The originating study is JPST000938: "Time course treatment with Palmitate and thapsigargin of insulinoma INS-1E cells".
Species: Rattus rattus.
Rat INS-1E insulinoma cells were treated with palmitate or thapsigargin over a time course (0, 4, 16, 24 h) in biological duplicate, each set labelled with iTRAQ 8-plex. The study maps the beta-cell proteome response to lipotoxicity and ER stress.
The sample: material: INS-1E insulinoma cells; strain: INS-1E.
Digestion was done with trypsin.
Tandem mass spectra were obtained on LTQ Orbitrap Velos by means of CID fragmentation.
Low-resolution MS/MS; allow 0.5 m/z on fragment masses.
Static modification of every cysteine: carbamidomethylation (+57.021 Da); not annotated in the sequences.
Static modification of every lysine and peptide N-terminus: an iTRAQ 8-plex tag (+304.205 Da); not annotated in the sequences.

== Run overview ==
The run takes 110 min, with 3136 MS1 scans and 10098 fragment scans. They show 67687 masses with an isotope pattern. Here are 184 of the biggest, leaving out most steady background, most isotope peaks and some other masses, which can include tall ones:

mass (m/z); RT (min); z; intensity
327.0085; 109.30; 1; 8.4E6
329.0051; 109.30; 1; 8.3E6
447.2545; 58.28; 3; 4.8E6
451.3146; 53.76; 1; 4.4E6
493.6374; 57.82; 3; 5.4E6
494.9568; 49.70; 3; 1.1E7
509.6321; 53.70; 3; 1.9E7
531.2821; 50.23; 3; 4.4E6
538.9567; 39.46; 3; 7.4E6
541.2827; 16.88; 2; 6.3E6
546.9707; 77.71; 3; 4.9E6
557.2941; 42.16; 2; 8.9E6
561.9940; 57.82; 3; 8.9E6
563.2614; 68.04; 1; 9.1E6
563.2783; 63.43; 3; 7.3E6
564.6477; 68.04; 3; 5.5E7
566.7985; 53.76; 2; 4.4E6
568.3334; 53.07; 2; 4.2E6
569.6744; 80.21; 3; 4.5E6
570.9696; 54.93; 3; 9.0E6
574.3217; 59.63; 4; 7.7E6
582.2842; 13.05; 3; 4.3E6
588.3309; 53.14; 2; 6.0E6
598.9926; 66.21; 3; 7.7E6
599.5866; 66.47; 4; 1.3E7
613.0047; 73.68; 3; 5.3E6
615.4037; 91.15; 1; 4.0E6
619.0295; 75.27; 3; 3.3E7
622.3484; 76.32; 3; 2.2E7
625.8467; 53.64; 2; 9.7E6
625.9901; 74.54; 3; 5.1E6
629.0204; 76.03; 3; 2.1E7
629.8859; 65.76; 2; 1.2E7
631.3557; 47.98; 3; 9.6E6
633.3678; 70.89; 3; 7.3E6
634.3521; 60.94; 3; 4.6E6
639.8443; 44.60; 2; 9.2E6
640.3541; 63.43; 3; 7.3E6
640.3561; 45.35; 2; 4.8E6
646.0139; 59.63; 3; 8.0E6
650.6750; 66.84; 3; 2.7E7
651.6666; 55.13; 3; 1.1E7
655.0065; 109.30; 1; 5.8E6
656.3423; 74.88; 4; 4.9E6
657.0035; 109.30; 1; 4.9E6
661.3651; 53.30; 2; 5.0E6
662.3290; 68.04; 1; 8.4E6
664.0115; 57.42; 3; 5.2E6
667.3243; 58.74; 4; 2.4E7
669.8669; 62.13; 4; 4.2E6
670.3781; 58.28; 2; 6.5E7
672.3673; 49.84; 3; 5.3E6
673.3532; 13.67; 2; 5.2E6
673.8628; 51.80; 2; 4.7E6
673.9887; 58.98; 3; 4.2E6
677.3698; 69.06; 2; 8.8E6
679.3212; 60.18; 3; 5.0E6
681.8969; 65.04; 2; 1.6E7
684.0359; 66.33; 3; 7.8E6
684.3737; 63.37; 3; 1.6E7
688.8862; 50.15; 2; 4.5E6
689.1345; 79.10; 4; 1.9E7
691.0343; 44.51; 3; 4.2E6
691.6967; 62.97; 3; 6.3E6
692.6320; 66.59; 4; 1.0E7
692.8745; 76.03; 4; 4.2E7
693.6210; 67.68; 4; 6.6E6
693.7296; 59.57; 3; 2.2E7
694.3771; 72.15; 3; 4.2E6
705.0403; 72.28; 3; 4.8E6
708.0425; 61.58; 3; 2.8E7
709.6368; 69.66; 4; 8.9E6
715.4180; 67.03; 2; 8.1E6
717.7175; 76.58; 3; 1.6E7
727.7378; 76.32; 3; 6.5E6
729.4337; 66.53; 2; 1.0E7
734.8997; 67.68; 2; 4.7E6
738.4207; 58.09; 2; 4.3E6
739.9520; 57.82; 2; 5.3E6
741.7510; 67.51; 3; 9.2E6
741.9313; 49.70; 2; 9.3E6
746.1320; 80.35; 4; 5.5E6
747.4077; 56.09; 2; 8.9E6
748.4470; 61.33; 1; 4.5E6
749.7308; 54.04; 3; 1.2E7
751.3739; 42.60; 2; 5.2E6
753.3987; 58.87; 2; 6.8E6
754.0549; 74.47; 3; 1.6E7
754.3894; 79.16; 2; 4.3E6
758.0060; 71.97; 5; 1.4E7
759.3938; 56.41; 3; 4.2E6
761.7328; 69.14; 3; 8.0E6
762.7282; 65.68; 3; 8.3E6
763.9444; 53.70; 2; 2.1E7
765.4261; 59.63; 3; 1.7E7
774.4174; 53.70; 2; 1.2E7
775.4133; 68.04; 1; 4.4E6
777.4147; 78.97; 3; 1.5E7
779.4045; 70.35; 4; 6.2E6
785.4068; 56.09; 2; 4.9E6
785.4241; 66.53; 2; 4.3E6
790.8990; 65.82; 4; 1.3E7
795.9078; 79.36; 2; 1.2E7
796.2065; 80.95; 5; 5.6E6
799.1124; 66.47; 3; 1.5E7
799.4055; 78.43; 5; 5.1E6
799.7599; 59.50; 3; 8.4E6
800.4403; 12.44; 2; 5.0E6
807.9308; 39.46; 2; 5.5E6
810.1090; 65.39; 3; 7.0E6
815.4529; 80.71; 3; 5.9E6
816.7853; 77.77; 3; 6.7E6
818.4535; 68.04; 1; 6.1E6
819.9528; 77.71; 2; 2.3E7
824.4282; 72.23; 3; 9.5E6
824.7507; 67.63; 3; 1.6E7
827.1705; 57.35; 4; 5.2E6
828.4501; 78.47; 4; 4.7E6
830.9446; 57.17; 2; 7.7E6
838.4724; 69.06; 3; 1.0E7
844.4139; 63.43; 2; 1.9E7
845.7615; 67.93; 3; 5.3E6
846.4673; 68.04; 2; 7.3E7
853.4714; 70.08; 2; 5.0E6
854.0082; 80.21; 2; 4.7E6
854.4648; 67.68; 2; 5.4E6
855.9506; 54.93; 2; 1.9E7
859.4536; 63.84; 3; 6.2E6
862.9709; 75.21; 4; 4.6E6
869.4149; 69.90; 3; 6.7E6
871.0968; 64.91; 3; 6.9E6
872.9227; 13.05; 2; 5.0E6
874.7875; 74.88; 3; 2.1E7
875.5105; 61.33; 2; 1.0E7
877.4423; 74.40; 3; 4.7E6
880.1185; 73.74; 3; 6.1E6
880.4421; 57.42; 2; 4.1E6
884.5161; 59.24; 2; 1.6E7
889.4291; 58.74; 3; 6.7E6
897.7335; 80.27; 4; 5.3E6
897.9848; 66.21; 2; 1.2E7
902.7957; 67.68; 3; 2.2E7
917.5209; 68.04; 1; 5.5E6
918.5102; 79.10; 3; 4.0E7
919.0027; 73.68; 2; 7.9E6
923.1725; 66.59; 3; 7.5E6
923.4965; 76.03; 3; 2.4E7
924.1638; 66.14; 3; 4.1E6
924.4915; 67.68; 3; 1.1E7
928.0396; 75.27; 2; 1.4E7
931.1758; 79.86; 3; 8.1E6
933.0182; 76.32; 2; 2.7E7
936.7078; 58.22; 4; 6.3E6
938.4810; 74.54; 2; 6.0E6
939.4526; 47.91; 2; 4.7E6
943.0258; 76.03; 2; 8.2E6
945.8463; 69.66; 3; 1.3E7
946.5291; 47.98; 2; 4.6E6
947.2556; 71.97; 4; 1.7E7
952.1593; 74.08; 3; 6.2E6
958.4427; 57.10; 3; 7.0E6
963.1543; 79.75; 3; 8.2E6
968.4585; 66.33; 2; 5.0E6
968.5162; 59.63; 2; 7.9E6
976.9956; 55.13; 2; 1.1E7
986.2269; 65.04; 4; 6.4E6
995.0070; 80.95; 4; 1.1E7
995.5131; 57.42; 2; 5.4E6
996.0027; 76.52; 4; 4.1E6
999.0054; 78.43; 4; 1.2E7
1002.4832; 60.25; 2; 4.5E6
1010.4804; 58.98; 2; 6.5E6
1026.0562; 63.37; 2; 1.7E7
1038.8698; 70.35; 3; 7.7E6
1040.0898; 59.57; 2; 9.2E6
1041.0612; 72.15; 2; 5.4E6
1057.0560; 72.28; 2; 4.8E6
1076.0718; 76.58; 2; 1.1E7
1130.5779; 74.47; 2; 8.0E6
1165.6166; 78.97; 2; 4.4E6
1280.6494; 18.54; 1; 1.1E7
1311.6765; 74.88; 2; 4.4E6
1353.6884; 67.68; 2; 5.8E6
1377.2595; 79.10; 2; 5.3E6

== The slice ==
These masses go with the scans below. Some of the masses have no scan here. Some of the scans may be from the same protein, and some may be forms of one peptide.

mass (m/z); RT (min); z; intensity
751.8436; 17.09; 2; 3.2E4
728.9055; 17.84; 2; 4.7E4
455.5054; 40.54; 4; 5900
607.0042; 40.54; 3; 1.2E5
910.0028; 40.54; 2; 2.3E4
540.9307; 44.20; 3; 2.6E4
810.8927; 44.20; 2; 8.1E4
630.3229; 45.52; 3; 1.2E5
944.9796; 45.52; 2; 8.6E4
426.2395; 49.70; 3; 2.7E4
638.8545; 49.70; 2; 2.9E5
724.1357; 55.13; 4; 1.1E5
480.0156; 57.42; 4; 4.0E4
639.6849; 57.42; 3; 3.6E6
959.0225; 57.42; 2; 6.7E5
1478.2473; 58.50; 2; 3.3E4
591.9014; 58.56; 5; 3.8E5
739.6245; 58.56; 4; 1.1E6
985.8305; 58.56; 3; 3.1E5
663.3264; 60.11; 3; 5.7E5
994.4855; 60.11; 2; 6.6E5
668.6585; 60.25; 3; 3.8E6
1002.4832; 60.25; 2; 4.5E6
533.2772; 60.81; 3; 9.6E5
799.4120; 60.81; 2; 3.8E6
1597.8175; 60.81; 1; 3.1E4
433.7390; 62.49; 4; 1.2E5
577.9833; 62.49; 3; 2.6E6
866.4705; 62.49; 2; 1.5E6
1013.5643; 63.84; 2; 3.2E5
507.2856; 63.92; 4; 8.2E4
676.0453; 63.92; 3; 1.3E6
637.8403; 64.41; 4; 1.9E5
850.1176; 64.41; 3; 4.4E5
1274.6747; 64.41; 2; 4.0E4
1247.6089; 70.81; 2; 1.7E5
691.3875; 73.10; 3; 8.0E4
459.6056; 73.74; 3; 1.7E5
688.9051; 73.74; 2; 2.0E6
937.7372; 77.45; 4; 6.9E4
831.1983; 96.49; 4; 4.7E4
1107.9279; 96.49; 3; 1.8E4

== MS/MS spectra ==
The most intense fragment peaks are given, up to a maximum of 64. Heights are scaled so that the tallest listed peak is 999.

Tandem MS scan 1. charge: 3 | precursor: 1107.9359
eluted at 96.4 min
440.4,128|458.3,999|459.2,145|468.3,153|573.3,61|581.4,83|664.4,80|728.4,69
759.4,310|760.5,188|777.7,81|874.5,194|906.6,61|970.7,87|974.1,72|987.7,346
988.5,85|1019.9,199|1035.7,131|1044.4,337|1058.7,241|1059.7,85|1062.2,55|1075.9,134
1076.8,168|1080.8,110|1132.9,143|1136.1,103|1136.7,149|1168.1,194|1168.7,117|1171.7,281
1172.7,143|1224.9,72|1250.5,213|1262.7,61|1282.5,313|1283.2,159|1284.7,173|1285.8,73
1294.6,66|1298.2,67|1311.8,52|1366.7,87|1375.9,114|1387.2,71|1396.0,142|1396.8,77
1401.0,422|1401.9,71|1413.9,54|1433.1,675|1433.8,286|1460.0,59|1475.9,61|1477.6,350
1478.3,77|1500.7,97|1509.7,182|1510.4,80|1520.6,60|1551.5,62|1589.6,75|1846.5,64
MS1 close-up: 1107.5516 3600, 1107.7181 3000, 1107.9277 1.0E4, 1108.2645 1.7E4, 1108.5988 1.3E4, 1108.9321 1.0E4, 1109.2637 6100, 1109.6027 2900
Proposed peptide: YLM(+15.99)IEEYLTKELLALDSVDPEGR (strong)
From: BAG family molecular chaperone regulator 3 (Bag3, A6IA08, Rattus norvegicus)
Identified fragments:
440.4 → a1+
458.3 → y4+
459.2 → y4+ 13C
468.3 → b1+
573.3 → y5+
581.4 → b2+
728.4 → b3+
759.4 → y7+
760.5 → y7+ 13C
874.5 → y8+
970.7 → b5+
974.1 → y15++
987.7 → y9+
988.5 → y9+ 13C
1019.9 → b11++
1058.7 → y10+
1059.7 → y10+ 13C
1132.9 → b13++
1171.7 → y11+
1172.7 → y11+ 13C
1224.9 → b15++
1262.7 → b7+
1282.5 → b16++
1284.7 → y12+
1285.8 → y12+ 13C
1413.9 → y13+
1433.1 → b19++

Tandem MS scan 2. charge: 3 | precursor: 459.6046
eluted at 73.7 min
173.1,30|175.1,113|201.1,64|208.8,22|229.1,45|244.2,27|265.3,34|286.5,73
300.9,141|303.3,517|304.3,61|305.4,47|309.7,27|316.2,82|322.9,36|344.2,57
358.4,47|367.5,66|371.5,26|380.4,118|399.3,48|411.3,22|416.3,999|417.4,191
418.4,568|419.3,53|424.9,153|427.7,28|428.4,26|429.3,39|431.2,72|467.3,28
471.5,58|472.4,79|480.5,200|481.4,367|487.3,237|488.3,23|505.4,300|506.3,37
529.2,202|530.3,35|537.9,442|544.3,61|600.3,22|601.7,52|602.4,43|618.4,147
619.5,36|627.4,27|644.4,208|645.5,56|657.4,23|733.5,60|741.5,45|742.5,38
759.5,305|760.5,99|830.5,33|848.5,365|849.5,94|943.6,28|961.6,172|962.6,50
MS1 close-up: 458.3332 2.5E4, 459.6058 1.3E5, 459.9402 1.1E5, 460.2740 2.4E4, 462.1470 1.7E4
Proposed peptide: LSLDDLLQR (very strong)
From: Multifunctional protein CAD (Cad, A6HA81, Rattus norvegicus)
Identified fragments:
175.1 → y1+
265.3 → y4++
303.3 → y2+
322.9 → y5++
380.4 → y6++
399.3 → y3-NH3+
416.3 → y3+
417.4 → y3+ 13C
418.4 → b1+
419.3 → b1+ 13C
424.9 → b5++
480.5 → y8++
481.4 → b6++
487.3 → b2-H2O+
488.3 → b2-H2O+ 13C
505.4 → b2+
506.3 → b2+ 13C
537.9 → b7++
618.4 → b3+
619.5 → b3+ 13C
627.4 → y5-NH3+
644.4 → y5+
645.5 → y5+ 13C
733.5 → b4+
741.5 → y6-H2O+
759.5 → y6+
760.5 → y6+ 13C
830.5 → b5-H2O+
848.5 → b5+
849.5 → b5+ 13C
961.6 → b6+
962.6 → b6+ 13C

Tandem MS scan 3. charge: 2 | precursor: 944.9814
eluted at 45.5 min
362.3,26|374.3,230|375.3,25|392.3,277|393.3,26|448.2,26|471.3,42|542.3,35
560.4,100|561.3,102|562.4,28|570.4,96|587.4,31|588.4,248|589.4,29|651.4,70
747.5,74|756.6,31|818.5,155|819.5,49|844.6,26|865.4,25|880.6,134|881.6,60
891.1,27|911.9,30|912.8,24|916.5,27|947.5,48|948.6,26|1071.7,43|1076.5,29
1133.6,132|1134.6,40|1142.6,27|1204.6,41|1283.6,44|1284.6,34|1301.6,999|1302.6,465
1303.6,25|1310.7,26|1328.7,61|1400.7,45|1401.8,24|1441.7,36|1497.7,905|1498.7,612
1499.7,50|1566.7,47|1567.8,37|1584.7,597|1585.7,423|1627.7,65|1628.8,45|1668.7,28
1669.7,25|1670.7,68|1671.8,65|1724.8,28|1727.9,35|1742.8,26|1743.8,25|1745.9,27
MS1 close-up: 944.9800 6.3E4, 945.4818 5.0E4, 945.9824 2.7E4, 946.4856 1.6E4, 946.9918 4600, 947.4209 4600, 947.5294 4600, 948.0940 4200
Proposed peptide: SPVPAGEEAGELGESR (very strong)
From: VPS39 subunit of HOPS complex (Vps39, A0A0G2KA50, Rattus norvegicus)
Identified fragments:
374.3 → y3-NH3+
375.3 → y3-NH3+ 13C
392.3 → b1+
393.3 → b1+ 13C
448.2 → y4+
471.3 → b2-H2O+
560.4 → a3+
561.3 → y5+
562.4 → y5+ 13C
570.4 → b3-H2O+
588.4 → b3+
589.4 → b3+ 13C
651.4 → y13++
747.5 → y7+
756.6 → b5+
818.5 → y8+
819.5 → y8+ 13C
947.5 → y9+
948.6 → y9+ 13C
1071.7 → b8+
1076.5 → y10+
1133.6 → y11+
1134.6 → y11+ 13C
1142.6 → b9+
1204.6 → y12+
1283.6 → y13-H2O+
1301.6 → y13+
1302.6 → y13+ 13C
1310.7 → b11-H2O+
1328.7 → b11+
1400.7 → y14+
1401.8 → y14+ 13C
1441.7 → b12+
1497.7 → y15+
1627.7 → b14+
1628.8 → b14+ 13C

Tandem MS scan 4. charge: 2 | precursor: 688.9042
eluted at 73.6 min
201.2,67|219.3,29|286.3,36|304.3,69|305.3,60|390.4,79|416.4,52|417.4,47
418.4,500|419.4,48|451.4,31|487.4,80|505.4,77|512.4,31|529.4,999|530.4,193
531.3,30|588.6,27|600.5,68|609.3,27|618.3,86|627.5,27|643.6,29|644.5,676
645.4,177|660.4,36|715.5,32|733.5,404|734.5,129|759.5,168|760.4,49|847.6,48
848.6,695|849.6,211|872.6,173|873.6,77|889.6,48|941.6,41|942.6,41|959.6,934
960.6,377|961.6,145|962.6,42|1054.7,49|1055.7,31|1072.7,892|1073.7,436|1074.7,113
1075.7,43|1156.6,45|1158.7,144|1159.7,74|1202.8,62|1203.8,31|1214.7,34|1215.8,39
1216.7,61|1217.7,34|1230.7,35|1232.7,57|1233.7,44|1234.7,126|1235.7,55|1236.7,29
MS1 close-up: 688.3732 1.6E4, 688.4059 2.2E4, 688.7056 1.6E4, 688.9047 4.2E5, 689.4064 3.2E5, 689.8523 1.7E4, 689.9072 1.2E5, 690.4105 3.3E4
The same neutral mass as scan 2, in a different charge state and at about the same time. Recurring here: scan 2's b2+, b3+, b4+, b5+, b6+, y3+, y5+ and y6+.
Proposed peptide: LSLDDLLQR (very strong)
From: Multifunctional protein CAD (Cad, A6HA81, Rattus norvegicus)
Identified fragments:
286.3 → y2-NH3+
390.4 → a1+
416.4 → y3+
418.4 → b1+
419.4 → b1+ 13C
487.4 → b2-H2O+
505.4 → b2+
512.4 → y4-NH3+
529.4 → y4+
530.4 → y4+ 13C
600.5 → b3-H2O+
618.3 → b3+
627.5 → y5-NH3+
644.5 → y5+
645.4 → y5+ 13C
715.5 → b4-H2O+
733.5 → b4+
734.5 → b4+ 13C
759.5 → y6+
760.4 → y6+ 13C
848.6 → b5+
849.6 → b5+ 13C
872.6 → y7+
873.6 → y7+ 13C
941.6 → y8-H2O+
942.6 → y8-NH3+
959.6 → y8+
960.6 → y8+ 13C
961.6 → b6+
962.6 → b6+ 13C
1202.8 → b8+
1203.8 → b8+ 13C

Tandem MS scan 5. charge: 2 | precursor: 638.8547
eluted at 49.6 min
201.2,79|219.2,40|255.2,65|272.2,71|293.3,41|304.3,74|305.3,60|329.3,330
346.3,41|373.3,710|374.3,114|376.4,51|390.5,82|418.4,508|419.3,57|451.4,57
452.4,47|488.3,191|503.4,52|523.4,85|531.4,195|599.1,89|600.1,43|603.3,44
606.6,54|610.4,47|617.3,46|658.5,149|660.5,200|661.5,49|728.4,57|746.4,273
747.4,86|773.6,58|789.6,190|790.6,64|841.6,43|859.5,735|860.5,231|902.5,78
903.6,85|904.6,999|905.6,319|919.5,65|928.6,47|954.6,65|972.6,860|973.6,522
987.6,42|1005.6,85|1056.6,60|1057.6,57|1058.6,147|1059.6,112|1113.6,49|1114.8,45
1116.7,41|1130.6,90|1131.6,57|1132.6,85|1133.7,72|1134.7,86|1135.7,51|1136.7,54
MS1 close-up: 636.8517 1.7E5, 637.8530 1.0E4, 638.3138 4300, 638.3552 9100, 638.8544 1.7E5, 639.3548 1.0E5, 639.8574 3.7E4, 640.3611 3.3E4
Proposed peptide: LLEEDTPR (very strong)
From: Supervillin (Svil, A0A8I6GFU3, Rattus norvegicus)
Identified fragments:
255.2 → y2-NH3+
272.2 → y2+
373.3 → y3+
374.3 → y3+ 13C
390.5 → a1+
418.4 → b1+
419.3 → b1+ 13C
488.3 → y4+
503.4 → a2+
531.4 → b2+
617.3 → y5+
660.5 → b3+
661.5 → b3+ 13C
728.4 → y6-H2O+
746.4 → y6+
747.4 → y6+ 13C
789.6 → b4+
790.6 → b4+ 13C
859.5 → y7+
860.5 → y7+ 13C
904.6 → b5+
905.6 → b5+ 13C
987.6 → b6-H2O+
1005.6 → b6+

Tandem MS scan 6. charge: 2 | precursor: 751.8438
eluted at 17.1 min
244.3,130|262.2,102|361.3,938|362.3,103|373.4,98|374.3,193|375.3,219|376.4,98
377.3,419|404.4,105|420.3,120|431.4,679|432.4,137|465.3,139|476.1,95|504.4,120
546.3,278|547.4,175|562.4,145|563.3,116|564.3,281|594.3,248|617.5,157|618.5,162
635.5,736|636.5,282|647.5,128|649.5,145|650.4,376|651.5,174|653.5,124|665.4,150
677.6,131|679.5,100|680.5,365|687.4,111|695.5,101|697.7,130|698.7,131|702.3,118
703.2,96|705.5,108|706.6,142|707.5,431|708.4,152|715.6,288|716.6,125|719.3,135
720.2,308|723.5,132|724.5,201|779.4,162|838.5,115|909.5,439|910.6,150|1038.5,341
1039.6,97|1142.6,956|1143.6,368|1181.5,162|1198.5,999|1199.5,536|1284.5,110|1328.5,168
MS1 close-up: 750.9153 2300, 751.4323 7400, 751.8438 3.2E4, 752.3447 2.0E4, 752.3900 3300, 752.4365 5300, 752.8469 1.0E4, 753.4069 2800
Proposed peptide: CEANTFDGER (very strong)
From: Ankyrin repeat and BTB/POZ domain-containing protein 1 (Abtb1, Q5XIU1, Rattus norvegicus)
Identified fragments:
361.3 → y3+
362.3 → y3+ 13C
465.3 → b1+
476.1 → y4+
594.3 → b2+
665.4 → b3+
724.5 → y6+
779.4 → b4+
838.5 → y7+
909.5 → y8+
910.6 → y8+ 13C
1038.5 → y9+
1039.6 → y9+ 13C
1142.6 → b7+
1143.6 → b7+ 13C
1181.5 → b8-H2O+

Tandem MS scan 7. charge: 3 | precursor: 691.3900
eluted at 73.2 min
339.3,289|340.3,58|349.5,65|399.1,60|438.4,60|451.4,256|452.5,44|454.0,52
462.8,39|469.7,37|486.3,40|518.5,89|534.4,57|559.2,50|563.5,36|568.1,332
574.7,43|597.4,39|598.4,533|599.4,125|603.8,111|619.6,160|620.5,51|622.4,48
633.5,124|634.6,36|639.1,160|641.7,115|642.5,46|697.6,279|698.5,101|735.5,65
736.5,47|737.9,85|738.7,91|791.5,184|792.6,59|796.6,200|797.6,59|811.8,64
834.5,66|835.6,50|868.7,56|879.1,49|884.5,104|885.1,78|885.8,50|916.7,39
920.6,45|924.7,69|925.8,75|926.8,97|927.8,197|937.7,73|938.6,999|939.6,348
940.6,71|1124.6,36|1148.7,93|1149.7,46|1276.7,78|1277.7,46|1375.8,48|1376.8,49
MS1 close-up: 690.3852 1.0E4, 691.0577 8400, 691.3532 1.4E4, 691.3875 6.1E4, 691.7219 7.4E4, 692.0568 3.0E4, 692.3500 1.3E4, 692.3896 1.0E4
Proposed peptide: DEELFPLQVVM(+15.99)K (very strong)
From: WASH complex subunit 4 (Washc4, A0ABK0LHS6, Rattus norvegicus)
Identified fragments:
349.5 → y3++
451.4 → y1+
452.5 → y1+ 13C
518.5 → b6++
568.1 → y7++
598.4 → y2+
599.4 → y2+ 13C
639.1 → b8++
641.7 → y8++
697.6 → y3+
698.5 → y3+ 13C
737.9 → b10++
791.5 → b4+
792.6 → b4+ 13C
796.6 → y4+
797.6 → y4+ 13C
920.6 → b5-H2O+
924.7 → y5+
938.6 → b5+
939.6 → b5+ 13C
1148.7 → b7+
1149.7 → b7+ 13C
1276.7 → b8+
1277.7 → b8+ 13C
1375.8 → b9+
1376.8 → b9+ 13C

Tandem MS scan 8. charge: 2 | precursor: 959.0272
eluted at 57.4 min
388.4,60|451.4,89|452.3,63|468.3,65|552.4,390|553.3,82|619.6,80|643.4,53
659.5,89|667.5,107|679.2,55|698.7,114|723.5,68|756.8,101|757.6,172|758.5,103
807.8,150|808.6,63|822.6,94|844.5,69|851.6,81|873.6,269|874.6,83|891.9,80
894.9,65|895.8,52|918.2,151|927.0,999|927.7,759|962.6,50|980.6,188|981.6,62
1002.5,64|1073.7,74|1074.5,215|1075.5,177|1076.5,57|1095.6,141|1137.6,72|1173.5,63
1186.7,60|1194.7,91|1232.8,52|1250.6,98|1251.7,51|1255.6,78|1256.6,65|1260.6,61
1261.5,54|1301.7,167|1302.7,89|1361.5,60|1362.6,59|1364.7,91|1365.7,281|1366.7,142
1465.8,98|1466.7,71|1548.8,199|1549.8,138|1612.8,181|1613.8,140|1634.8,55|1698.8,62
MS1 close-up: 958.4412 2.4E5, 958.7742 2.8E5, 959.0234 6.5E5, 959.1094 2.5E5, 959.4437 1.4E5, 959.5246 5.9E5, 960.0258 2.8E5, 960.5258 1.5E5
Proposed peptide: M(+15.99)TGLVDEAIDTK (very strong)
From: Vinculin (Vcl, P85972, Rattus norvegicus)
Identified fragments:
451.4 → y1+
552.4 → y2+
667.5 → y3+
723.5 → b4+
822.6 → b5+
851.6 → y5+
962.6 → y6-H2O+
980.6 → y6+
981.6 → y6+ 13C
1095.6 → y7+
1137.6 → b8+
1194.7 → y8+
1232.8 → b9-H2O+
1250.6 → b9+
1251.7 → b9+ 13C
1364.7 → y10+
1365.7 → b10+
1366.7 → b10+ 13C
1465.8 → y11+

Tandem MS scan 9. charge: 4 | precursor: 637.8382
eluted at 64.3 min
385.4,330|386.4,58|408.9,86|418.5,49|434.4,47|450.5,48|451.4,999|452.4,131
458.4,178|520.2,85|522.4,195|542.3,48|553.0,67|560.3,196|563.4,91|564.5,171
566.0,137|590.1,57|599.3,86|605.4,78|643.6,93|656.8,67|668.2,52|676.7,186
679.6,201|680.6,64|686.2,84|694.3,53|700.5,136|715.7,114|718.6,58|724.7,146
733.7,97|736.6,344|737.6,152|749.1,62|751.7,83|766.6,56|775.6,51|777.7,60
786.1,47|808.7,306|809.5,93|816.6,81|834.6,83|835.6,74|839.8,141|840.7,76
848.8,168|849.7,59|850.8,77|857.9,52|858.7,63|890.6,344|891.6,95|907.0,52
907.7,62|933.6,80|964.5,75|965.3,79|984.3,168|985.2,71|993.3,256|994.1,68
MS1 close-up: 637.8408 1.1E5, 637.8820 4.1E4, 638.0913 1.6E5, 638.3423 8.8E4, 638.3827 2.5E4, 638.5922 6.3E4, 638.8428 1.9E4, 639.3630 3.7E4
Proposed peptide: EELGTVNGM(+15.99)TITM(+15.99)VGDLK (very strong)
From: Multifunctional protein CAD (Cad, A6HA81, Rattus norvegicus)
Identified fragments:
451.4 → y1+
452.4 → y1+ 13C
563.4 → b2+
564.5 → y2+
679.6 → y3+
680.6 → y3+ 13C
718.6 → y4-H2O+
724.7 → b11-H2O++
733.7 → b11++
736.6 → y4+
737.6 → y4+ 13C
751.7 → y11++
808.7 → y12++
816.6 → b5-H2O+
834.6 → b5+
848.8 → b13-H2O++
933.6 → b6+
984.3 → b16-H2O++
993.3 → b16++

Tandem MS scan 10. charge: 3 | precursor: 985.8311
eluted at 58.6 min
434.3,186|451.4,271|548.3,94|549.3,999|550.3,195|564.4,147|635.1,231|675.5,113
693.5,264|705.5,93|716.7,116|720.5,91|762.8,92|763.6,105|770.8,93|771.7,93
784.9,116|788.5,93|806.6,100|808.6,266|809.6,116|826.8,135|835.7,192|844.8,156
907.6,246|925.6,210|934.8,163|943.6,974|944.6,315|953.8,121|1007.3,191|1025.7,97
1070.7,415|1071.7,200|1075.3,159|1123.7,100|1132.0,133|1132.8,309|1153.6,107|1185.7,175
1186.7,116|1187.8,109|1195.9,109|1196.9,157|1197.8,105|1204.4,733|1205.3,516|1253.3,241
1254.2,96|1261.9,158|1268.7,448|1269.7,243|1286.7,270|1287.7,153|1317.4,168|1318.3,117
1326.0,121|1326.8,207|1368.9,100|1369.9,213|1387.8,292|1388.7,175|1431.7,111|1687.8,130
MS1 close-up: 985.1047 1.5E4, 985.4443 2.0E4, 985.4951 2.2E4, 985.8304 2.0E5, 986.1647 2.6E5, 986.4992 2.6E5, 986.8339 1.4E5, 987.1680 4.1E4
Proposed peptide: EN(+0.98)GVTHPIDYHTTDYVDEIK (strong)
From: Synaptic vesicle membrane protein VAT-1 homolog (Vat1, Q3MIE4, Rattus norvegicus)
Identified fragments:
434.3 → b1+
451.4 → y1+
549.3 → b2+
550.3 → b2+ 13C
564.4 → y2+
635.1 → b9++
675.5 → y3-H2O+
693.5 → y3+
705.5 → b4+
716.7 → b10++
762.8 → y10++
788.5 → b5-H2O+
806.6 → b5+
808.6 → y4+
809.6 → y4+ 13C
844.8 → y11++
907.6 → y5+
925.6 → b6-H2O+
943.6 → b14++ or b6+
1007.3 → y14++
1070.7 → y6+
1071.7 → y6+ 13C
1132.0 → b17++
1153.6 → b8+
1185.7 → y7+
1186.7 → y7+ 13C
1196.9 → b18++
1204.4 → y18++
1253.3 → b19++
1261.9 → y19++
1268.7 → b9+
1286.7 → y8+
1287.7 → y8+ 13C
1387.8 → y9+
1388.7 → y9+ 13C
1431.7 → b10+
1687.8 → y11+

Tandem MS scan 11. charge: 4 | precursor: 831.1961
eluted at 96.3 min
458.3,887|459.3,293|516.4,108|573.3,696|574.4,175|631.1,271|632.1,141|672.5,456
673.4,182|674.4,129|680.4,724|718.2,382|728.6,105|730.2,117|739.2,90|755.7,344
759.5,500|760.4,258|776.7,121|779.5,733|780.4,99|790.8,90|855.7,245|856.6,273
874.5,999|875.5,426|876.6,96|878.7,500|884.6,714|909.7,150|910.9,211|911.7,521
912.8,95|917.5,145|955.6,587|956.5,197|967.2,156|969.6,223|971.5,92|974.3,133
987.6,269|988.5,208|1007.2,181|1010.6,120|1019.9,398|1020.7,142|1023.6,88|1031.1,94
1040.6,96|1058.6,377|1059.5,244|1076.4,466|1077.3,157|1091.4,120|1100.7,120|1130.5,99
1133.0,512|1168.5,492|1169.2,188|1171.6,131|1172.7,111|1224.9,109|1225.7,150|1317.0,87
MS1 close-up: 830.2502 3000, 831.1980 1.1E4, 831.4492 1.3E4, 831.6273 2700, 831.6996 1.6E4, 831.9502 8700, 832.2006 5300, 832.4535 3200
The same neutral mass as scan 1, at another charge and at about the same time. Shared peaks include that scan's y4+, y5+, y7+, y8+, y9+, y10+, y11+ and y15++.
Proposed peptide: YLM(+15.99)IEEYLTKELLALDSVDPEGR (very strong)
From: BAG family molecular chaperone regulator 3 (Bag3, A6IA08, Rattus norvegicus)
Identified fragments:
458.3 → y4+
459.3 → y4+ 13C
573.3 → y5+
574.4 → y5+ 13C
672.5 → y6+
673.4 → y6+ 13C
728.6 → b3+
759.5 → y7+
760.4 → y7+ 13C
874.5 → y8+
875.5 → y8+ 13C
969.6 → y9-H2O+
974.3 → y15++
987.6 → y9+
988.5 → y9+ 13C
1010.6 → b11-H2O++
1019.9 → b11++
1040.6 → y10-H2O+
1058.6 → y10+
1059.5 → y10+ 13C
1076.4 → b12++
1133.0 → b13++
1168.5 → b14++
1171.6 → y11+
1172.7 → y11+ 13C
1224.9 → b15++
1317.0 → b17-H2O++

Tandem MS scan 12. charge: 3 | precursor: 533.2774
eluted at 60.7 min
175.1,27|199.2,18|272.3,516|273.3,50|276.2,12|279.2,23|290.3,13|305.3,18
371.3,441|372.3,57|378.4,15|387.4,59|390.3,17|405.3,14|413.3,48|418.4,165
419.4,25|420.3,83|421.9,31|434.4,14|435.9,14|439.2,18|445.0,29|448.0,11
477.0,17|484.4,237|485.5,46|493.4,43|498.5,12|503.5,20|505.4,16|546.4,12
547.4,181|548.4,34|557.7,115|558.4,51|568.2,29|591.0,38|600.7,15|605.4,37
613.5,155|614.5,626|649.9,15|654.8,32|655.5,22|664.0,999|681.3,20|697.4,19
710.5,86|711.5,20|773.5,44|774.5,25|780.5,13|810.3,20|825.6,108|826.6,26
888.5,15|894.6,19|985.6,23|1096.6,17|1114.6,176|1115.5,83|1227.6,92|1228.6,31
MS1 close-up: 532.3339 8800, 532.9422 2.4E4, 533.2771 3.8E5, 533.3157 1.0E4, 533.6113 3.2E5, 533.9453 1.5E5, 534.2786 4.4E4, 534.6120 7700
Proposed peptide: IEYDCELVPR (very strong)
From: Protein RCC2 (Rcc2, F1LVV4, Rattus norvegicus)
Identified fragments:
175.1 → y1+
272.3 → y2+
371.3 → y3+
372.3 → y3+ 13C
387.4 → y6++
413.3 → b4++
418.4 → b1+
419.4 → b1+ 13C
445.0 → y7++
484.4 → y4+
485.5 → y4+ 13C
493.4 → b5++
547.4 → b2+
548.4 → b2+ 13C
557.7 → b6++
591.0 → y9++
605.4 → b7-H2O++
613.5 → y5+
614.5 → b7++
654.8 → b8-H2O++
664.0 → b8++
710.5 → b3+
711.5 → b3+ 13C
773.5 → y6+
774.5 → y6+ 13C
825.6 → b4+
826.6 → b4+ 13C
888.5 → y7+
985.6 → b5+
1114.6 → b6+
1115.5 → b6+ 13C
1227.6 → b7+
1228.6 → b7+ 13C

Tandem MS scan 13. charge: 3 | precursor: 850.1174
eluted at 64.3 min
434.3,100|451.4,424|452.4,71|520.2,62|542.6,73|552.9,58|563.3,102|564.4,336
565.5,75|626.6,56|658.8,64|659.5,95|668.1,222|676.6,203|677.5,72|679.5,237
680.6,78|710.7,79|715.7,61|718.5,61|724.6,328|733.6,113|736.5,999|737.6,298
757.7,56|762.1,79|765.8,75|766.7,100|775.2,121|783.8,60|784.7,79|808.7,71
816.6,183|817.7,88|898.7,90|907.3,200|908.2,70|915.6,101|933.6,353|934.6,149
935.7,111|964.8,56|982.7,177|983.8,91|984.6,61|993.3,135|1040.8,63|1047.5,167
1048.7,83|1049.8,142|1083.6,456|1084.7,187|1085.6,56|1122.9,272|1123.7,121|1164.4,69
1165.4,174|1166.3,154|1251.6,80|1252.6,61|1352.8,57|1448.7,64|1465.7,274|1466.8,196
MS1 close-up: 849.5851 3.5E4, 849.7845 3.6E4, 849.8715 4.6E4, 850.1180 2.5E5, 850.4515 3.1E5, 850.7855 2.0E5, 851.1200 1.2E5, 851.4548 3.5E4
Same neutral mass as scan 9, at another charge and at about the same time. The peaks in common include that scan's b6+, b11++, b16++, y1+, y2+, y3+, y4+ and y12++.
Proposed peptide: EELGTVNGM(+15.99)TITM(+15.99)VGDLK (very strong)
From: Multifunctional protein CAD (Cad, A6HA81, Rattus norvegicus)
Identified fragments:
434.3 → b1+
451.4 → y1+
452.4 → y1+ 13C
542.6 → y7++
563.3 → b2+
564.4 → y2+
565.5 → y2+ 13C
626.6 → b9++
668.1 → b10-H2O++
676.6 → b3+
677.5 → b3+ 13C
679.5 → y3+
680.6 → y3+ 13C
718.5 → y4-H2O+
724.6 → b11-H2O++
733.6 → b11++
736.5 → y4+
737.6 → y4+ 13C
775.2 → b12-H2O++
808.7 → y12++
907.3 → b14++
915.6 → b6-H2O+
933.6 → b6+
934.6 → b6+ 13C
982.7 → y6+
983.8 → y6+ 13C
993.3 → b16++
1040.8 → b17-H2O++
1047.5 → b7+
1048.7 → b7+ 13C
1049.8 → b17++ or y17-NH3++
1083.6 → y7+
1084.7 → y7+ 13C
1251.6 → b9+
1252.6 → b9+ 13C
1352.8 → b10+
1465.7 → b11+
1466.8 → b11+ 13C

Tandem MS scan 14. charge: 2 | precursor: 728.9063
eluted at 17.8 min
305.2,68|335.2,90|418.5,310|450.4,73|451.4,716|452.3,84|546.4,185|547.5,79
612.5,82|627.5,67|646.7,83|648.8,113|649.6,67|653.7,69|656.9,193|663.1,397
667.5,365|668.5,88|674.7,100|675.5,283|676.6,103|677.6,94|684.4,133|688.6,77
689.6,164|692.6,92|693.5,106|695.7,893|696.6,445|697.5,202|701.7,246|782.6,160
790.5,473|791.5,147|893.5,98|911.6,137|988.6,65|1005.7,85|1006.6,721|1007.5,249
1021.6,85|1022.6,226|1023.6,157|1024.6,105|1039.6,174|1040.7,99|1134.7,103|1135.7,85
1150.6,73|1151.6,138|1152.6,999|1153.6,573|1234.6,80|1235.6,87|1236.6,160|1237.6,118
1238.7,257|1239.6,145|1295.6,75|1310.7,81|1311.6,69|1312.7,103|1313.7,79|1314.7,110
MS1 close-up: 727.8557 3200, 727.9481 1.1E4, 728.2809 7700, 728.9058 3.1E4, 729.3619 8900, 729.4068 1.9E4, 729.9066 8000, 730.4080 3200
Proposed peptide: LQEDTDK (very strong)
From: Nucleoprotein TPR (Tpr, F1MA98, Rattus norvegicus)
Identified fragments:
418.5 → b1+
451.4 → y1+
452.3 → y1+ 13C
546.4 → b2+
547.5 → b2+ 13C
667.5 → y3+
668.5 → y3+ 13C
675.5 → b3+
676.6 → b3+ 13C
782.6 → y4+
790.5 → b4+
791.5 → b4+ 13C
893.5 → y5-H2O+
911.6 → y5+
988.6 → b6-H2O+
1006.6 → b6+
1007.5 → b6+ 13C
1021.6 → y6-H2O+
1022.6 → y6-NH3+
1023.6 → y6-NH3+ 13C
1039.6 → y6+
1040.7 → y6+ 13C

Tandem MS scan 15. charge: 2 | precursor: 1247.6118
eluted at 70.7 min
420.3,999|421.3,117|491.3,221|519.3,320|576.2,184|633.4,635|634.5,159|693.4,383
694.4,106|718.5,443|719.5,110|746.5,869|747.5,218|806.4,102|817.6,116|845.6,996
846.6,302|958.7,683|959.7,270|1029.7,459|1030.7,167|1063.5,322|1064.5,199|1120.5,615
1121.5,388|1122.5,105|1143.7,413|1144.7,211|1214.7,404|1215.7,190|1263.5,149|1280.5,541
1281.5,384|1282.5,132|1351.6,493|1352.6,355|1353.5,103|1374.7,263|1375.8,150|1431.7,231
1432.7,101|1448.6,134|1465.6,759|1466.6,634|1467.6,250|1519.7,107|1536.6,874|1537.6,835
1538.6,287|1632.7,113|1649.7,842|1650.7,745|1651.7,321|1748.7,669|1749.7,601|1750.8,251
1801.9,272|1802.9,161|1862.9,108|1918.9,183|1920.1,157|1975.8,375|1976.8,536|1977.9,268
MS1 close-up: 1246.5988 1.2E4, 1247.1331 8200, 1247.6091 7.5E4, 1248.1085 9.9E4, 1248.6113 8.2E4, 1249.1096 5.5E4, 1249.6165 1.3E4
Proposed peptide: DVGGIVLANACGPCIGQW(+31.99)DR (moderate)
From: Aconitate hydratase, mitochondrial (Aco2, Q9ER34, Rattus norvegicus), if the peptide is right
Identified fragments:
420.3 → b1+
421.3 → b1+ 13C
491.3 → a2+ or y3-NH3+
519.3 → b2+
576.2 → b3+
633.4 → b4+
634.5 → b4+ 13C
693.4 → y5+
694.4 → y5+ 13C
746.5 → b5+
747.5 → b5+ 13C
806.4 → y6+
817.6 → a6+
845.6 → b6+
846.6 → b6+ 13C
958.7 → b7+
959.7 → b7+ 13C
1029.7 → b8+
1030.7 → b8+ 13C
1063.5 → y8+
1064.5 → y8+ 13C
1120.5 → y9+
1121.5 → y9+ 13C
1143.7 → b9+
1144.7 → b9+ 13C
1214.7 → b10+
1215.7 → b10+ 13C
1263.5 → y10-NH3+
1280.5 → y10+
1281.5 → y10+ 13C
1351.6 → y11+
1352.6 → y11+ 13C
1374.7 → b11+
1375.8 → b11+ 13C
1431.7 → b12+
1432.7 → b12+ 13C
1448.6 → y12-NH3+
1465.6 → y12+
1466.6 → y12+ 13C
1519.7 → y13-NH3+
1536.6 → y13+
1537.6 → y13+ 13C
1632.7 → y14-NH3+
1649.7 → y14+
1650.7 → y14+ 13C
1748.7 → y15+
1749.7 → y15+ 13C
1801.9 → b15+
1802.9 → b15+ 13C
1918.9 → y17+
1920.1 → y17+ 13C
1975.8 → y18+
1976.8 → y18+ 13C

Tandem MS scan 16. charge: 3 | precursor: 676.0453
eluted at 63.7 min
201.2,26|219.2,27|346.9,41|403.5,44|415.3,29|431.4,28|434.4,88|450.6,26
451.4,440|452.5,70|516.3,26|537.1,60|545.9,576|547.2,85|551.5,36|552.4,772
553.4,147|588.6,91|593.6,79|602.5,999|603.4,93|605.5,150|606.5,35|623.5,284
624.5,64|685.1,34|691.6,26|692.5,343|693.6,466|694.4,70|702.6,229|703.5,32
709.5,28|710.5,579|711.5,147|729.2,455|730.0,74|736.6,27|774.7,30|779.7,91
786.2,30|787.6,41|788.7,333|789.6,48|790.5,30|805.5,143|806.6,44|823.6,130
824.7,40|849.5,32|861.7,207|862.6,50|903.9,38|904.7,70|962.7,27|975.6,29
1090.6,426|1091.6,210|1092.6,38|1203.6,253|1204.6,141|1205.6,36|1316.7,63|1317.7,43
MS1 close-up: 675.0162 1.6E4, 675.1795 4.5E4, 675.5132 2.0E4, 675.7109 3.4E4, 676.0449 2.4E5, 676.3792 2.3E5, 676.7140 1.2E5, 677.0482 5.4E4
Proposed peptide: ELENANDLLSATK (very strong)
From: Nucleoprotein TPR (Tpr, F1MA98, Rattus norvegicus)
Identified fragments:
434.4 → b1+
451.4 → y1+
452.5 → y1+ 13C
545.9 → b7++
552.4 → y2+
553.4 → y2+ 13C
602.5 → b8++
605.5 → y3-H2O+
623.5 → y3+
624.5 → y3+ 13C
692.5 → y4-H2O+
693.6 → b10-H2O++
702.6 → b10++
710.5 → y4+
711.5 → y4+ 13C
729.2 → b11-H2O++
779.7 → b12-H2O++
788.7 → b12++
790.5 → b4+
805.5 → y5-H2O+
823.6 → y5+
824.7 → y5+ 13C
861.7 → b5+
862.6 → b5+ 13C
975.6 → b6+
1090.6 → b7+
1091.6 → b7+ 13C
1203.6 → b8+
1204.6 → b8+ 13C
1316.7 → b9+
1317.7 → b9+ 13C

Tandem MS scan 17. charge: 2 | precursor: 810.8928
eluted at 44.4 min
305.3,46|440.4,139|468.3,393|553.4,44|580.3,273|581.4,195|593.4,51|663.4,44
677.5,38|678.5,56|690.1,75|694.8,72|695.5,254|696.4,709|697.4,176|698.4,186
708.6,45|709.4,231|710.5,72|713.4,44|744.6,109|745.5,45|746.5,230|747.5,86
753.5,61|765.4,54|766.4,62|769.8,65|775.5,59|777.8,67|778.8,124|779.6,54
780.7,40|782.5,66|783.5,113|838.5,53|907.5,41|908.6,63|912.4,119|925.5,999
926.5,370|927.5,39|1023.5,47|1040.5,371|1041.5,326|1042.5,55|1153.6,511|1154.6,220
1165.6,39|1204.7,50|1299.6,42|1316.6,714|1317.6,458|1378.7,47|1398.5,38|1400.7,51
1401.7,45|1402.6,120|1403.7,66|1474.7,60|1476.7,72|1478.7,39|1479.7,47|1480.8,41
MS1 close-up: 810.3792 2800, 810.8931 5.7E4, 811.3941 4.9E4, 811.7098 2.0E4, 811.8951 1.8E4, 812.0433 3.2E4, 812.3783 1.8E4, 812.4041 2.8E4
Proposed peptide: YLDSEEYQNR (very strong)
From: Small ribosomal subunit protein mS40 (Mrps18b, F6Q5K7, Rattus norvegicus)
Identified fragments:
440.4 → a1+
468.3 → b1+
553.4 → a2+
580.3 → y4+
581.4 → b2+
678.5 → b3-H2O+
696.4 → b3+
697.4 → b3+ 13C
709.4 → y5+
710.5 → y5+ 13C
765.4 → b4-H2O+
766.4 → b4-NH3+
783.5 → b4+
838.5 → y6+
907.5 → y7-H2O+
912.4 → b5+
925.5 → y7+
926.5 → y7+ 13C
1040.5 → y8+
1153.6 → y9+
1154.6 → y9+ 13C
1204.7 → b7+

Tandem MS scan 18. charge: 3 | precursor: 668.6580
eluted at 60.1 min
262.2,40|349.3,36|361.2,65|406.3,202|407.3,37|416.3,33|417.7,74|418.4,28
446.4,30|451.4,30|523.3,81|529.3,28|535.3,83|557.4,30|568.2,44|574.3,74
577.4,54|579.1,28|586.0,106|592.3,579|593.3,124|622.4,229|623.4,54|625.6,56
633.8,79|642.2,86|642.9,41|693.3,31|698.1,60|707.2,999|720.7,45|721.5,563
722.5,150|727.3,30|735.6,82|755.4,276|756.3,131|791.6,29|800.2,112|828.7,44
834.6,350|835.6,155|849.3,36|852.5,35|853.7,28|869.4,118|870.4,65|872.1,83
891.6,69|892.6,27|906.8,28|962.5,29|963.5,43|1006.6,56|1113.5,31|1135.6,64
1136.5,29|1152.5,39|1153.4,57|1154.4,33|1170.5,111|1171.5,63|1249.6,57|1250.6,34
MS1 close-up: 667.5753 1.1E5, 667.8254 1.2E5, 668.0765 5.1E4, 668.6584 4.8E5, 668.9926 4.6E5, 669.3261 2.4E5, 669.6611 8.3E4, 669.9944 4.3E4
Proposed peptide: W(+31.99)VVIGDENYGEGSSR (strong)
From: Aconitate hydratase, mitochondrial (Aco2, Q9ER34, Rattus norvegicus)
Identified fragments:
262.2 → y2+
349.3 → y3+
406.3 → y4+
407.3 → y4+ 13C
523.3 → b1+
535.3 → y5+
557.4 → y10++
574.3 → y6-H2O+
586.0 → y11++
592.3 → y6+
593.3 → y6+ 13C
622.4 → b2+
623.4 → b2+ 13C
625.6 → b8++
642.2 → y12++
707.2 → b9++
721.5 → b3+
722.5 → b3+ 13C
735.6 → b10++
755.4 → y7+
756.3 → y7+ 13C
800.2 → b11++
834.6 → b4+
835.6 → b4+ 13C
869.4 → y8+
870.4 → y8+ 13C
872.1 → b13++
891.6 → b5+
892.6 → b5+ 13C
1006.6 → b6+
1113.5 → y10+
1135.6 → b7+
1136.5 → b7+ 13C
1152.5 → y11-H2O+
1153.4 → y11-NH3+
1154.4 → y11-NH3+ 13C
1170.5 → y11+
1171.5 → y11+ 13C
1249.6 → b8+
1250.6 → b8+ 13C

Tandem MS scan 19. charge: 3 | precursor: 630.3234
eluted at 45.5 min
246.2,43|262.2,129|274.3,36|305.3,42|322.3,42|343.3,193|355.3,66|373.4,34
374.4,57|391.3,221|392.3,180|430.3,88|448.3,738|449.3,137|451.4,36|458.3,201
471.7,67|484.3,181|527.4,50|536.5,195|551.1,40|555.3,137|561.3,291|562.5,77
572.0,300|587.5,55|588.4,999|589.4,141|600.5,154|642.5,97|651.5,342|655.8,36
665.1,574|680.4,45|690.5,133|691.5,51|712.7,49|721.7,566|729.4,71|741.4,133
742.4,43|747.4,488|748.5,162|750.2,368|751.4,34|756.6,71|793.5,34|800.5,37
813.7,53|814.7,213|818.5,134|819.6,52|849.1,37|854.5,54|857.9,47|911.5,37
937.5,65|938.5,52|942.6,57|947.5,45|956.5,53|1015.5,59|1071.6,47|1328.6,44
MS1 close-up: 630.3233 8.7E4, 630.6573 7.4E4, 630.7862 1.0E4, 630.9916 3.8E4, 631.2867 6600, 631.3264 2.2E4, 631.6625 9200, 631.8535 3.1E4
Same neutral mass as scan 3, in a different charge state and at about the same time. Shared peaks include scan 3's b8+, b11+, y4+, y5+, y7+, y8+, y9+ and y13++.
Proposed peptide: SPVPAGEEAGELGESR (very strong)
From: VPS39 subunit of HOPS complex (Vps39, A0A0G2KA50, Rattus norvegicus)
Identified fragments:
262.2 → y2+
343.3 → b4++
373.4 → y3-H2O+
391.3 → y3+
430.3 → y4-H2O+
448.3 → y4+
449.3 → y4+ 13C
527.4 → b8-H2O++
536.5 → b8++
561.3 → y5+
562.5 → y5+ 13C
572.0 → b9++
588.4 → b3+
589.4 → b3+ 13C
600.5 → b10++
642.5 → y13-H2O++
651.5 → y13++
665.1 → b11++
690.5 → y6+
691.5 → y6+ 13C
721.7 → b12++
729.4 → y7-H2O+
747.4 → y7+
748.5 → y7+ 13C
750.2 → b13++
756.6 → b5+
800.5 → y8-H2O+
813.7 → b6+
814.7 → b14++
818.5 → y8+
819.6 → y8+ 13C
849.1 → b15-H2O++
942.6 → b7+
947.5 → y9+
1071.6 → b8+
1328.6 → b11+

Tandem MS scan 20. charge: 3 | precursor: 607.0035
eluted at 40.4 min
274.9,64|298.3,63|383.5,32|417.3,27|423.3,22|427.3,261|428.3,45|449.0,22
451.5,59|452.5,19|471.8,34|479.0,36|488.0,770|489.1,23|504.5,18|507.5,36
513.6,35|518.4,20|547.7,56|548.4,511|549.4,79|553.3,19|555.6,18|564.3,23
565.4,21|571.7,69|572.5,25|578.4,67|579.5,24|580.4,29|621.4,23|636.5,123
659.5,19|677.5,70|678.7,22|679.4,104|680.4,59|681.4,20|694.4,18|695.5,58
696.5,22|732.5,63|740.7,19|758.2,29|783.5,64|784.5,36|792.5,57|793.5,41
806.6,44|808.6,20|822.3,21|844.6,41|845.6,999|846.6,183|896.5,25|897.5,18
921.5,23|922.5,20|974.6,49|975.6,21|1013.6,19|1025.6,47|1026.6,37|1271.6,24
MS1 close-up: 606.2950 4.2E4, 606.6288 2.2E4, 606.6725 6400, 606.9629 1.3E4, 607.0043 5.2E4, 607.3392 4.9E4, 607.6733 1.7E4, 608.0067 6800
Proposed peptide: ASDPGLPAEEPK (very strong)
From: Multifunctional protein CAD (Cad, A6HA81, Rattus norvegicus)
Identified fragments:
274.9 → y2++
423.3 → b6++
451.5 → y1+
452.5 → y1+ 13C
471.8 → b7++
488.0 → y6++
507.5 → b8++
548.4 → y2+
549.4 → y2+ 13C
578.4 → b3+
579.5 → b3+ 13C
621.4 → y9++
636.5 → b10++
677.5 → y3+
678.7 → y3+ 13C
732.5 → b5+
806.6 → y4+
845.6 → b6+
846.6 → b6+ 13C
974.6 → y6+
975.6 → y6+ 13C
1013.6 → b8+

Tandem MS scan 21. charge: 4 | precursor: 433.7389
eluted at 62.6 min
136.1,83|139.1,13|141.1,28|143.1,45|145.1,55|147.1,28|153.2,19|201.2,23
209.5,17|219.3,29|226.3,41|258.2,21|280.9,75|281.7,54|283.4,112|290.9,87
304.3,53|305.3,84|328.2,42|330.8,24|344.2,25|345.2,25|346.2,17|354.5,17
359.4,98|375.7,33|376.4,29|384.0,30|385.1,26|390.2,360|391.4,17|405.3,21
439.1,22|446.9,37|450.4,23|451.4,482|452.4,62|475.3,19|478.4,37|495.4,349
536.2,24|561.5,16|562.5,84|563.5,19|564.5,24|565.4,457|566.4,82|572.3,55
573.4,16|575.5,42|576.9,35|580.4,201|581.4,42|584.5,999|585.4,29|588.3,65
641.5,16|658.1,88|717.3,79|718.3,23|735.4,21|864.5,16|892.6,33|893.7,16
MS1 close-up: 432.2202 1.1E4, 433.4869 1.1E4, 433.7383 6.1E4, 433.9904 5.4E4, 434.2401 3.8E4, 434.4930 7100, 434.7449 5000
Proposed peptide: LFPDDPYEK (very strong)
From: Glutathione S-transferase omega-1 (Gsto1, Q9Z339, Rattus norvegicus)
Identified fragments:
136.1 → imm Y
283.4 → b2++
290.9 → y2++
390.2 → a1+
446.9 → b5++
451.4 → y1+
452.4 → y1+ 13C
478.4 → y5++
495.4 → b6++
562.5 → y2-H2O+
563.5 → y2-H2O+ 13C
565.4 → b2+
566.4 → b2+ 13C
576.9 → b7++
580.4 → y2+
581.4 → y2+ 13C
584.5 → y7++
658.1 → y8++
892.6 → b5+
893.7 → b5+ 13C

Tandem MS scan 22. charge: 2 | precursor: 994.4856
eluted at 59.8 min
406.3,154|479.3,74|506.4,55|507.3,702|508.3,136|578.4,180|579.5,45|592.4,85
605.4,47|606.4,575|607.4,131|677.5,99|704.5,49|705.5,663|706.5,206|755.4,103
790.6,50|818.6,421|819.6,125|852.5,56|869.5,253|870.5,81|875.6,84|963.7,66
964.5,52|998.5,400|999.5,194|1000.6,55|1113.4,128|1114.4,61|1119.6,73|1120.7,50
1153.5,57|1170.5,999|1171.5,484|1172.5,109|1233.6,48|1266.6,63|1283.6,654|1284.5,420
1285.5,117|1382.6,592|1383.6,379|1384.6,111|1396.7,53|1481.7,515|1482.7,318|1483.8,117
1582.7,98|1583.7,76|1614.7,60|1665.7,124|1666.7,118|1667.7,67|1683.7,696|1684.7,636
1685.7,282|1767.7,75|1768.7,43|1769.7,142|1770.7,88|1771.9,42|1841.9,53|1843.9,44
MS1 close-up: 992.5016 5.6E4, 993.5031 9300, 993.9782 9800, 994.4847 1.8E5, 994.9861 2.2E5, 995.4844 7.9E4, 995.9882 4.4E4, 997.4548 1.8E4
Relative to scan 18, the neutral mass is about 16.00 Da lighter. The peaks in common include that scan's y4+, y6+, y7+, y8+, y10+ and y11+. Shifted by that mass: that scan's b1+ to 507.3, b2+ to 606.4, b3+ to 705.5, b4+ to 818.6, b5+ to 875.6.
Proposed peptide: W(+15.99)VVIGDENYGEGSSR (strong)
From: Aconitate hydratase, mitochondrial (Aco2, Q9ER34, Rattus norvegicus)
Identified fragments:
406.3 → y4+
479.3 → a1+
507.3 → b1+
508.3 → b1+ 13C
578.4 → a2+
592.4 → y6+
606.4 → b2+
607.4 → b2+ 13C
677.5 → a3+
705.5 → b3+
706.5 → b3+ 13C
755.4 → y7+
790.6 → a4+
818.6 → b4+
819.6 → b4+ 13C
852.5 → y8-NH3+
869.5 → y8+
870.5 → y8+ 13C
875.6 → b5+
998.5 → y9+
999.5 → y9+ 13C
1113.4 → y10+
1114.4 → y10+ 13C
1119.6 → b7+
1120.7 → b7+ 13C
1153.5 → y11-NH3+
1170.5 → y11+
1171.5 → y11+ 13C
1233.6 → b8+
1266.6 → y12-NH3+
1283.6 → y12+
1284.5 → y12+ 13C
1382.6 → y13+
1383.6 → y13+ 13C
1396.7 → b9+
1481.7 → y14+
1482.7 → y14+ 13C
1582.7 → b11+
1583.7 → b11+ 13C

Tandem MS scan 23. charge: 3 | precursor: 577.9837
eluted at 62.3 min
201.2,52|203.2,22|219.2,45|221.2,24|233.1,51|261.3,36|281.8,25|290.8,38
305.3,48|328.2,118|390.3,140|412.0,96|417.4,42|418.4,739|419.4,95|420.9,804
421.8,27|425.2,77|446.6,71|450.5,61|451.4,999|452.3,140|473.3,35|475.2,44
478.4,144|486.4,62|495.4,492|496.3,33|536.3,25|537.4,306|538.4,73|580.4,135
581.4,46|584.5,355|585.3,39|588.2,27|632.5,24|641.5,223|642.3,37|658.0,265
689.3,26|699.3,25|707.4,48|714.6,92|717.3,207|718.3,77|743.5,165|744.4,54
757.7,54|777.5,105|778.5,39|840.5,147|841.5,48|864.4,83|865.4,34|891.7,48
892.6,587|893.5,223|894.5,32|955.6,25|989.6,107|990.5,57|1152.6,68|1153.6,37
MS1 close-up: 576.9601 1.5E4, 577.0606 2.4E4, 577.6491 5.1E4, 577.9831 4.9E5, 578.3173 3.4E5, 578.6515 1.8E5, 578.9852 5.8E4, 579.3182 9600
Same neutral mass as scan 21, at another charge and at about the same time. Shared peaks include that scan's b5+, b6++, y1+, y2+, y2++, y5++, y7++ and y8++.
Proposed peptide: LFPDDPYEK (very strong)
From: Glutathione S-transferase omega-1 (Gsto1, Q9Z339, Rattus norvegicus)
Identified fragments:
290.8 → y2++
390.3 → a1+
412.0 → y4-H2O++
418.4 → b1+
419.4 → b1+ 13C
420.9 → y4++
451.4 → y1+
452.3 → y1+ 13C
478.4 → y5++
486.4 → b6-H2O++
495.4 → b6++
537.4 → a2+
580.4 → y2+
581.4 → y2+ 13C
584.5 → y7++
641.5 → b8++
658.0 → y8++
743.5 → y3+
744.4 → y3+ 13C
777.5 → b4+
778.5 → b4+ 13C
840.5 → y4+
841.5 → y4+ 13C
892.6 → b5+
893.5 → b5+ 13C
955.6 → y5+
989.6 → b6+
990.5 → b6+ 13C
1152.6 → b7+
1153.6 → b7+ 13C

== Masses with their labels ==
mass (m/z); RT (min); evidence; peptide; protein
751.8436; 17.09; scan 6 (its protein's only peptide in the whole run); CEANTFDGER; Abtb1 (rests on one peptide)
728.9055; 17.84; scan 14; LQEDTDK; Tpr
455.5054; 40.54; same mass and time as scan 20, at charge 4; ASDPGLPAEEPK; Cad
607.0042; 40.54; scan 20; ASDPGLPAEEPK; Cad
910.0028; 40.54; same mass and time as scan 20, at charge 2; ASDPGLPAEEPK; Cad
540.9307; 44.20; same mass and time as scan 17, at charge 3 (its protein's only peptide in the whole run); YLDSEEYQNR; Mrps18b (rests on one peptide)
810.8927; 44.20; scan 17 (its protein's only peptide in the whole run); YLDSEEYQNR; Mrps18b (rests on one peptide)
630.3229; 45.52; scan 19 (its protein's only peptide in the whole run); SPVPAGEEAGELGESR; Vps39 (rests on one peptide)
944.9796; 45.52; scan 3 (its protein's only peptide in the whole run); SPVPAGEEAGELGESR; Vps39 (rests on one peptide)
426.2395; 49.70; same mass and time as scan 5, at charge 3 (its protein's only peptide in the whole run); LLEEDTPR; Svil (rests on one peptide)
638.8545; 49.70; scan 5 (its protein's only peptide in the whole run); LLEEDTPR; Svil (rests on one peptide)
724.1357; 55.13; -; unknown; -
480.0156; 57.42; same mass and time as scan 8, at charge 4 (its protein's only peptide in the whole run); M(+15.99)TGLVDEAIDTK; Vcl (rests on one peptide)
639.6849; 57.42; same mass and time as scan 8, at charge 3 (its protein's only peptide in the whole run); M(+15.99)TGLVDEAIDTK; Vcl (rests on one peptide)
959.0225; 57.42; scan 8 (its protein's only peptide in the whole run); M(+15.99)TGLVDEAIDTK; Vcl (rests on one peptide)
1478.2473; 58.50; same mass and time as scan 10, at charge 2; EN(+0.98)GVTHPIDYHTTDYVDEIK; Vat1
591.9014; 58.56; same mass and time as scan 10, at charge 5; EN(+0.98)GVTHPIDYHTTDYVDEIK; Vat1
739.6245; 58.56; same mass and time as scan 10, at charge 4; EN(+0.98)GVTHPIDYHTTDYVDEIK; Vat1
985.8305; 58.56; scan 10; EN(+0.98)GVTHPIDYHTTDYVDEIK; Vat1
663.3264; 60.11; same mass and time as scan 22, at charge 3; W(+15.99)VVIGDENYGEGSSR; Aco2
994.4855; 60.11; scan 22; W(+15.99)VVIGDENYGEGSSR; Aco2
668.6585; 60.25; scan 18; W(+31.99)VVIGDENYGEGSSR; Aco2
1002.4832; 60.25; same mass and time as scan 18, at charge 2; W(+31.99)VVIGDENYGEGSSR; Aco2
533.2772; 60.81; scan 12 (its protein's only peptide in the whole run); IEYDCELVPR; Rcc2 (rests on one peptide)
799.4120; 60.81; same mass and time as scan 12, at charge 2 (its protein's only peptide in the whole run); IEYDCELVPR; Rcc2 (rests on one peptide)
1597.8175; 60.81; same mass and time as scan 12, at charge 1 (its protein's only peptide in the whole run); IEYDCELVPR; Rcc2 (rests on one peptide)
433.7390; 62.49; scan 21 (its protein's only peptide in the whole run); LFPDDPYEK; Gsto1 (rests on one peptide)
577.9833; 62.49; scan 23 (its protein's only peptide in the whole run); LFPDDPYEK; Gsto1 (rests on one peptide)
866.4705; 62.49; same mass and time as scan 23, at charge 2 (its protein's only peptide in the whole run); LFPDDPYEK; Gsto1 (rests on one peptide)
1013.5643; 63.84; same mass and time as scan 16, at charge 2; ELENANDLLSATK; Tpr
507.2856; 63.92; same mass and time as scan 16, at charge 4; ELENANDLLSATK; Tpr
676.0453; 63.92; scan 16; ELENANDLLSATK; Tpr
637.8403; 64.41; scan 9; EELGTVNGM(+15.99)TITM(+15.99)VGDLK; Cad
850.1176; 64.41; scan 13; EELGTVNGM(+15.99)TITM(+15.99)VGDLK; Cad
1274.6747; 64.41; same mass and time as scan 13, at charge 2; EELGTVNGM(+15.99)TITM(+15.99)VGDLK; Cad
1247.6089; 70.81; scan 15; DVGGIVLANACGPCIGQW(+31.99)DR (uncertain); Aco2, if the peptide is right
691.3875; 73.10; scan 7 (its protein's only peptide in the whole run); DEELFPLQVVM(+15.99)K; Washc4 (rests on one peptide)
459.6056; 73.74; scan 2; LSLDDLLQR; Cad
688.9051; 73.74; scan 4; LSLDDLLQR; Cad
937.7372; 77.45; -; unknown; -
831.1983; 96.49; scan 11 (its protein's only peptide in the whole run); YLM(+15.99)IEEYLTKELLALDSVDPEGR; Bag3 (rests on one peptide)
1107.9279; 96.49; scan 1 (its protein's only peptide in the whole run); YLM(+15.99)IEEYLTKELLALDSVDPEGR; Bag3 (rests on one peptide)

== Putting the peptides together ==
- Scans 2, 4, 9, 13 and 20: 3 peptides of Multifunctional protein CAD (Cad, A6HA81, Rattus norvegicus). These scans cover residues 1802-1810, 1945-1956 and 2152-2169 of its 2312 residues.
- Scans 14 and 16: 2 peptides of Nucleoprotein TPR (Tpr, F1MA98, Rattus norvegicus). These scans cover residues 352-364 and 468-474 of its 2360 residues.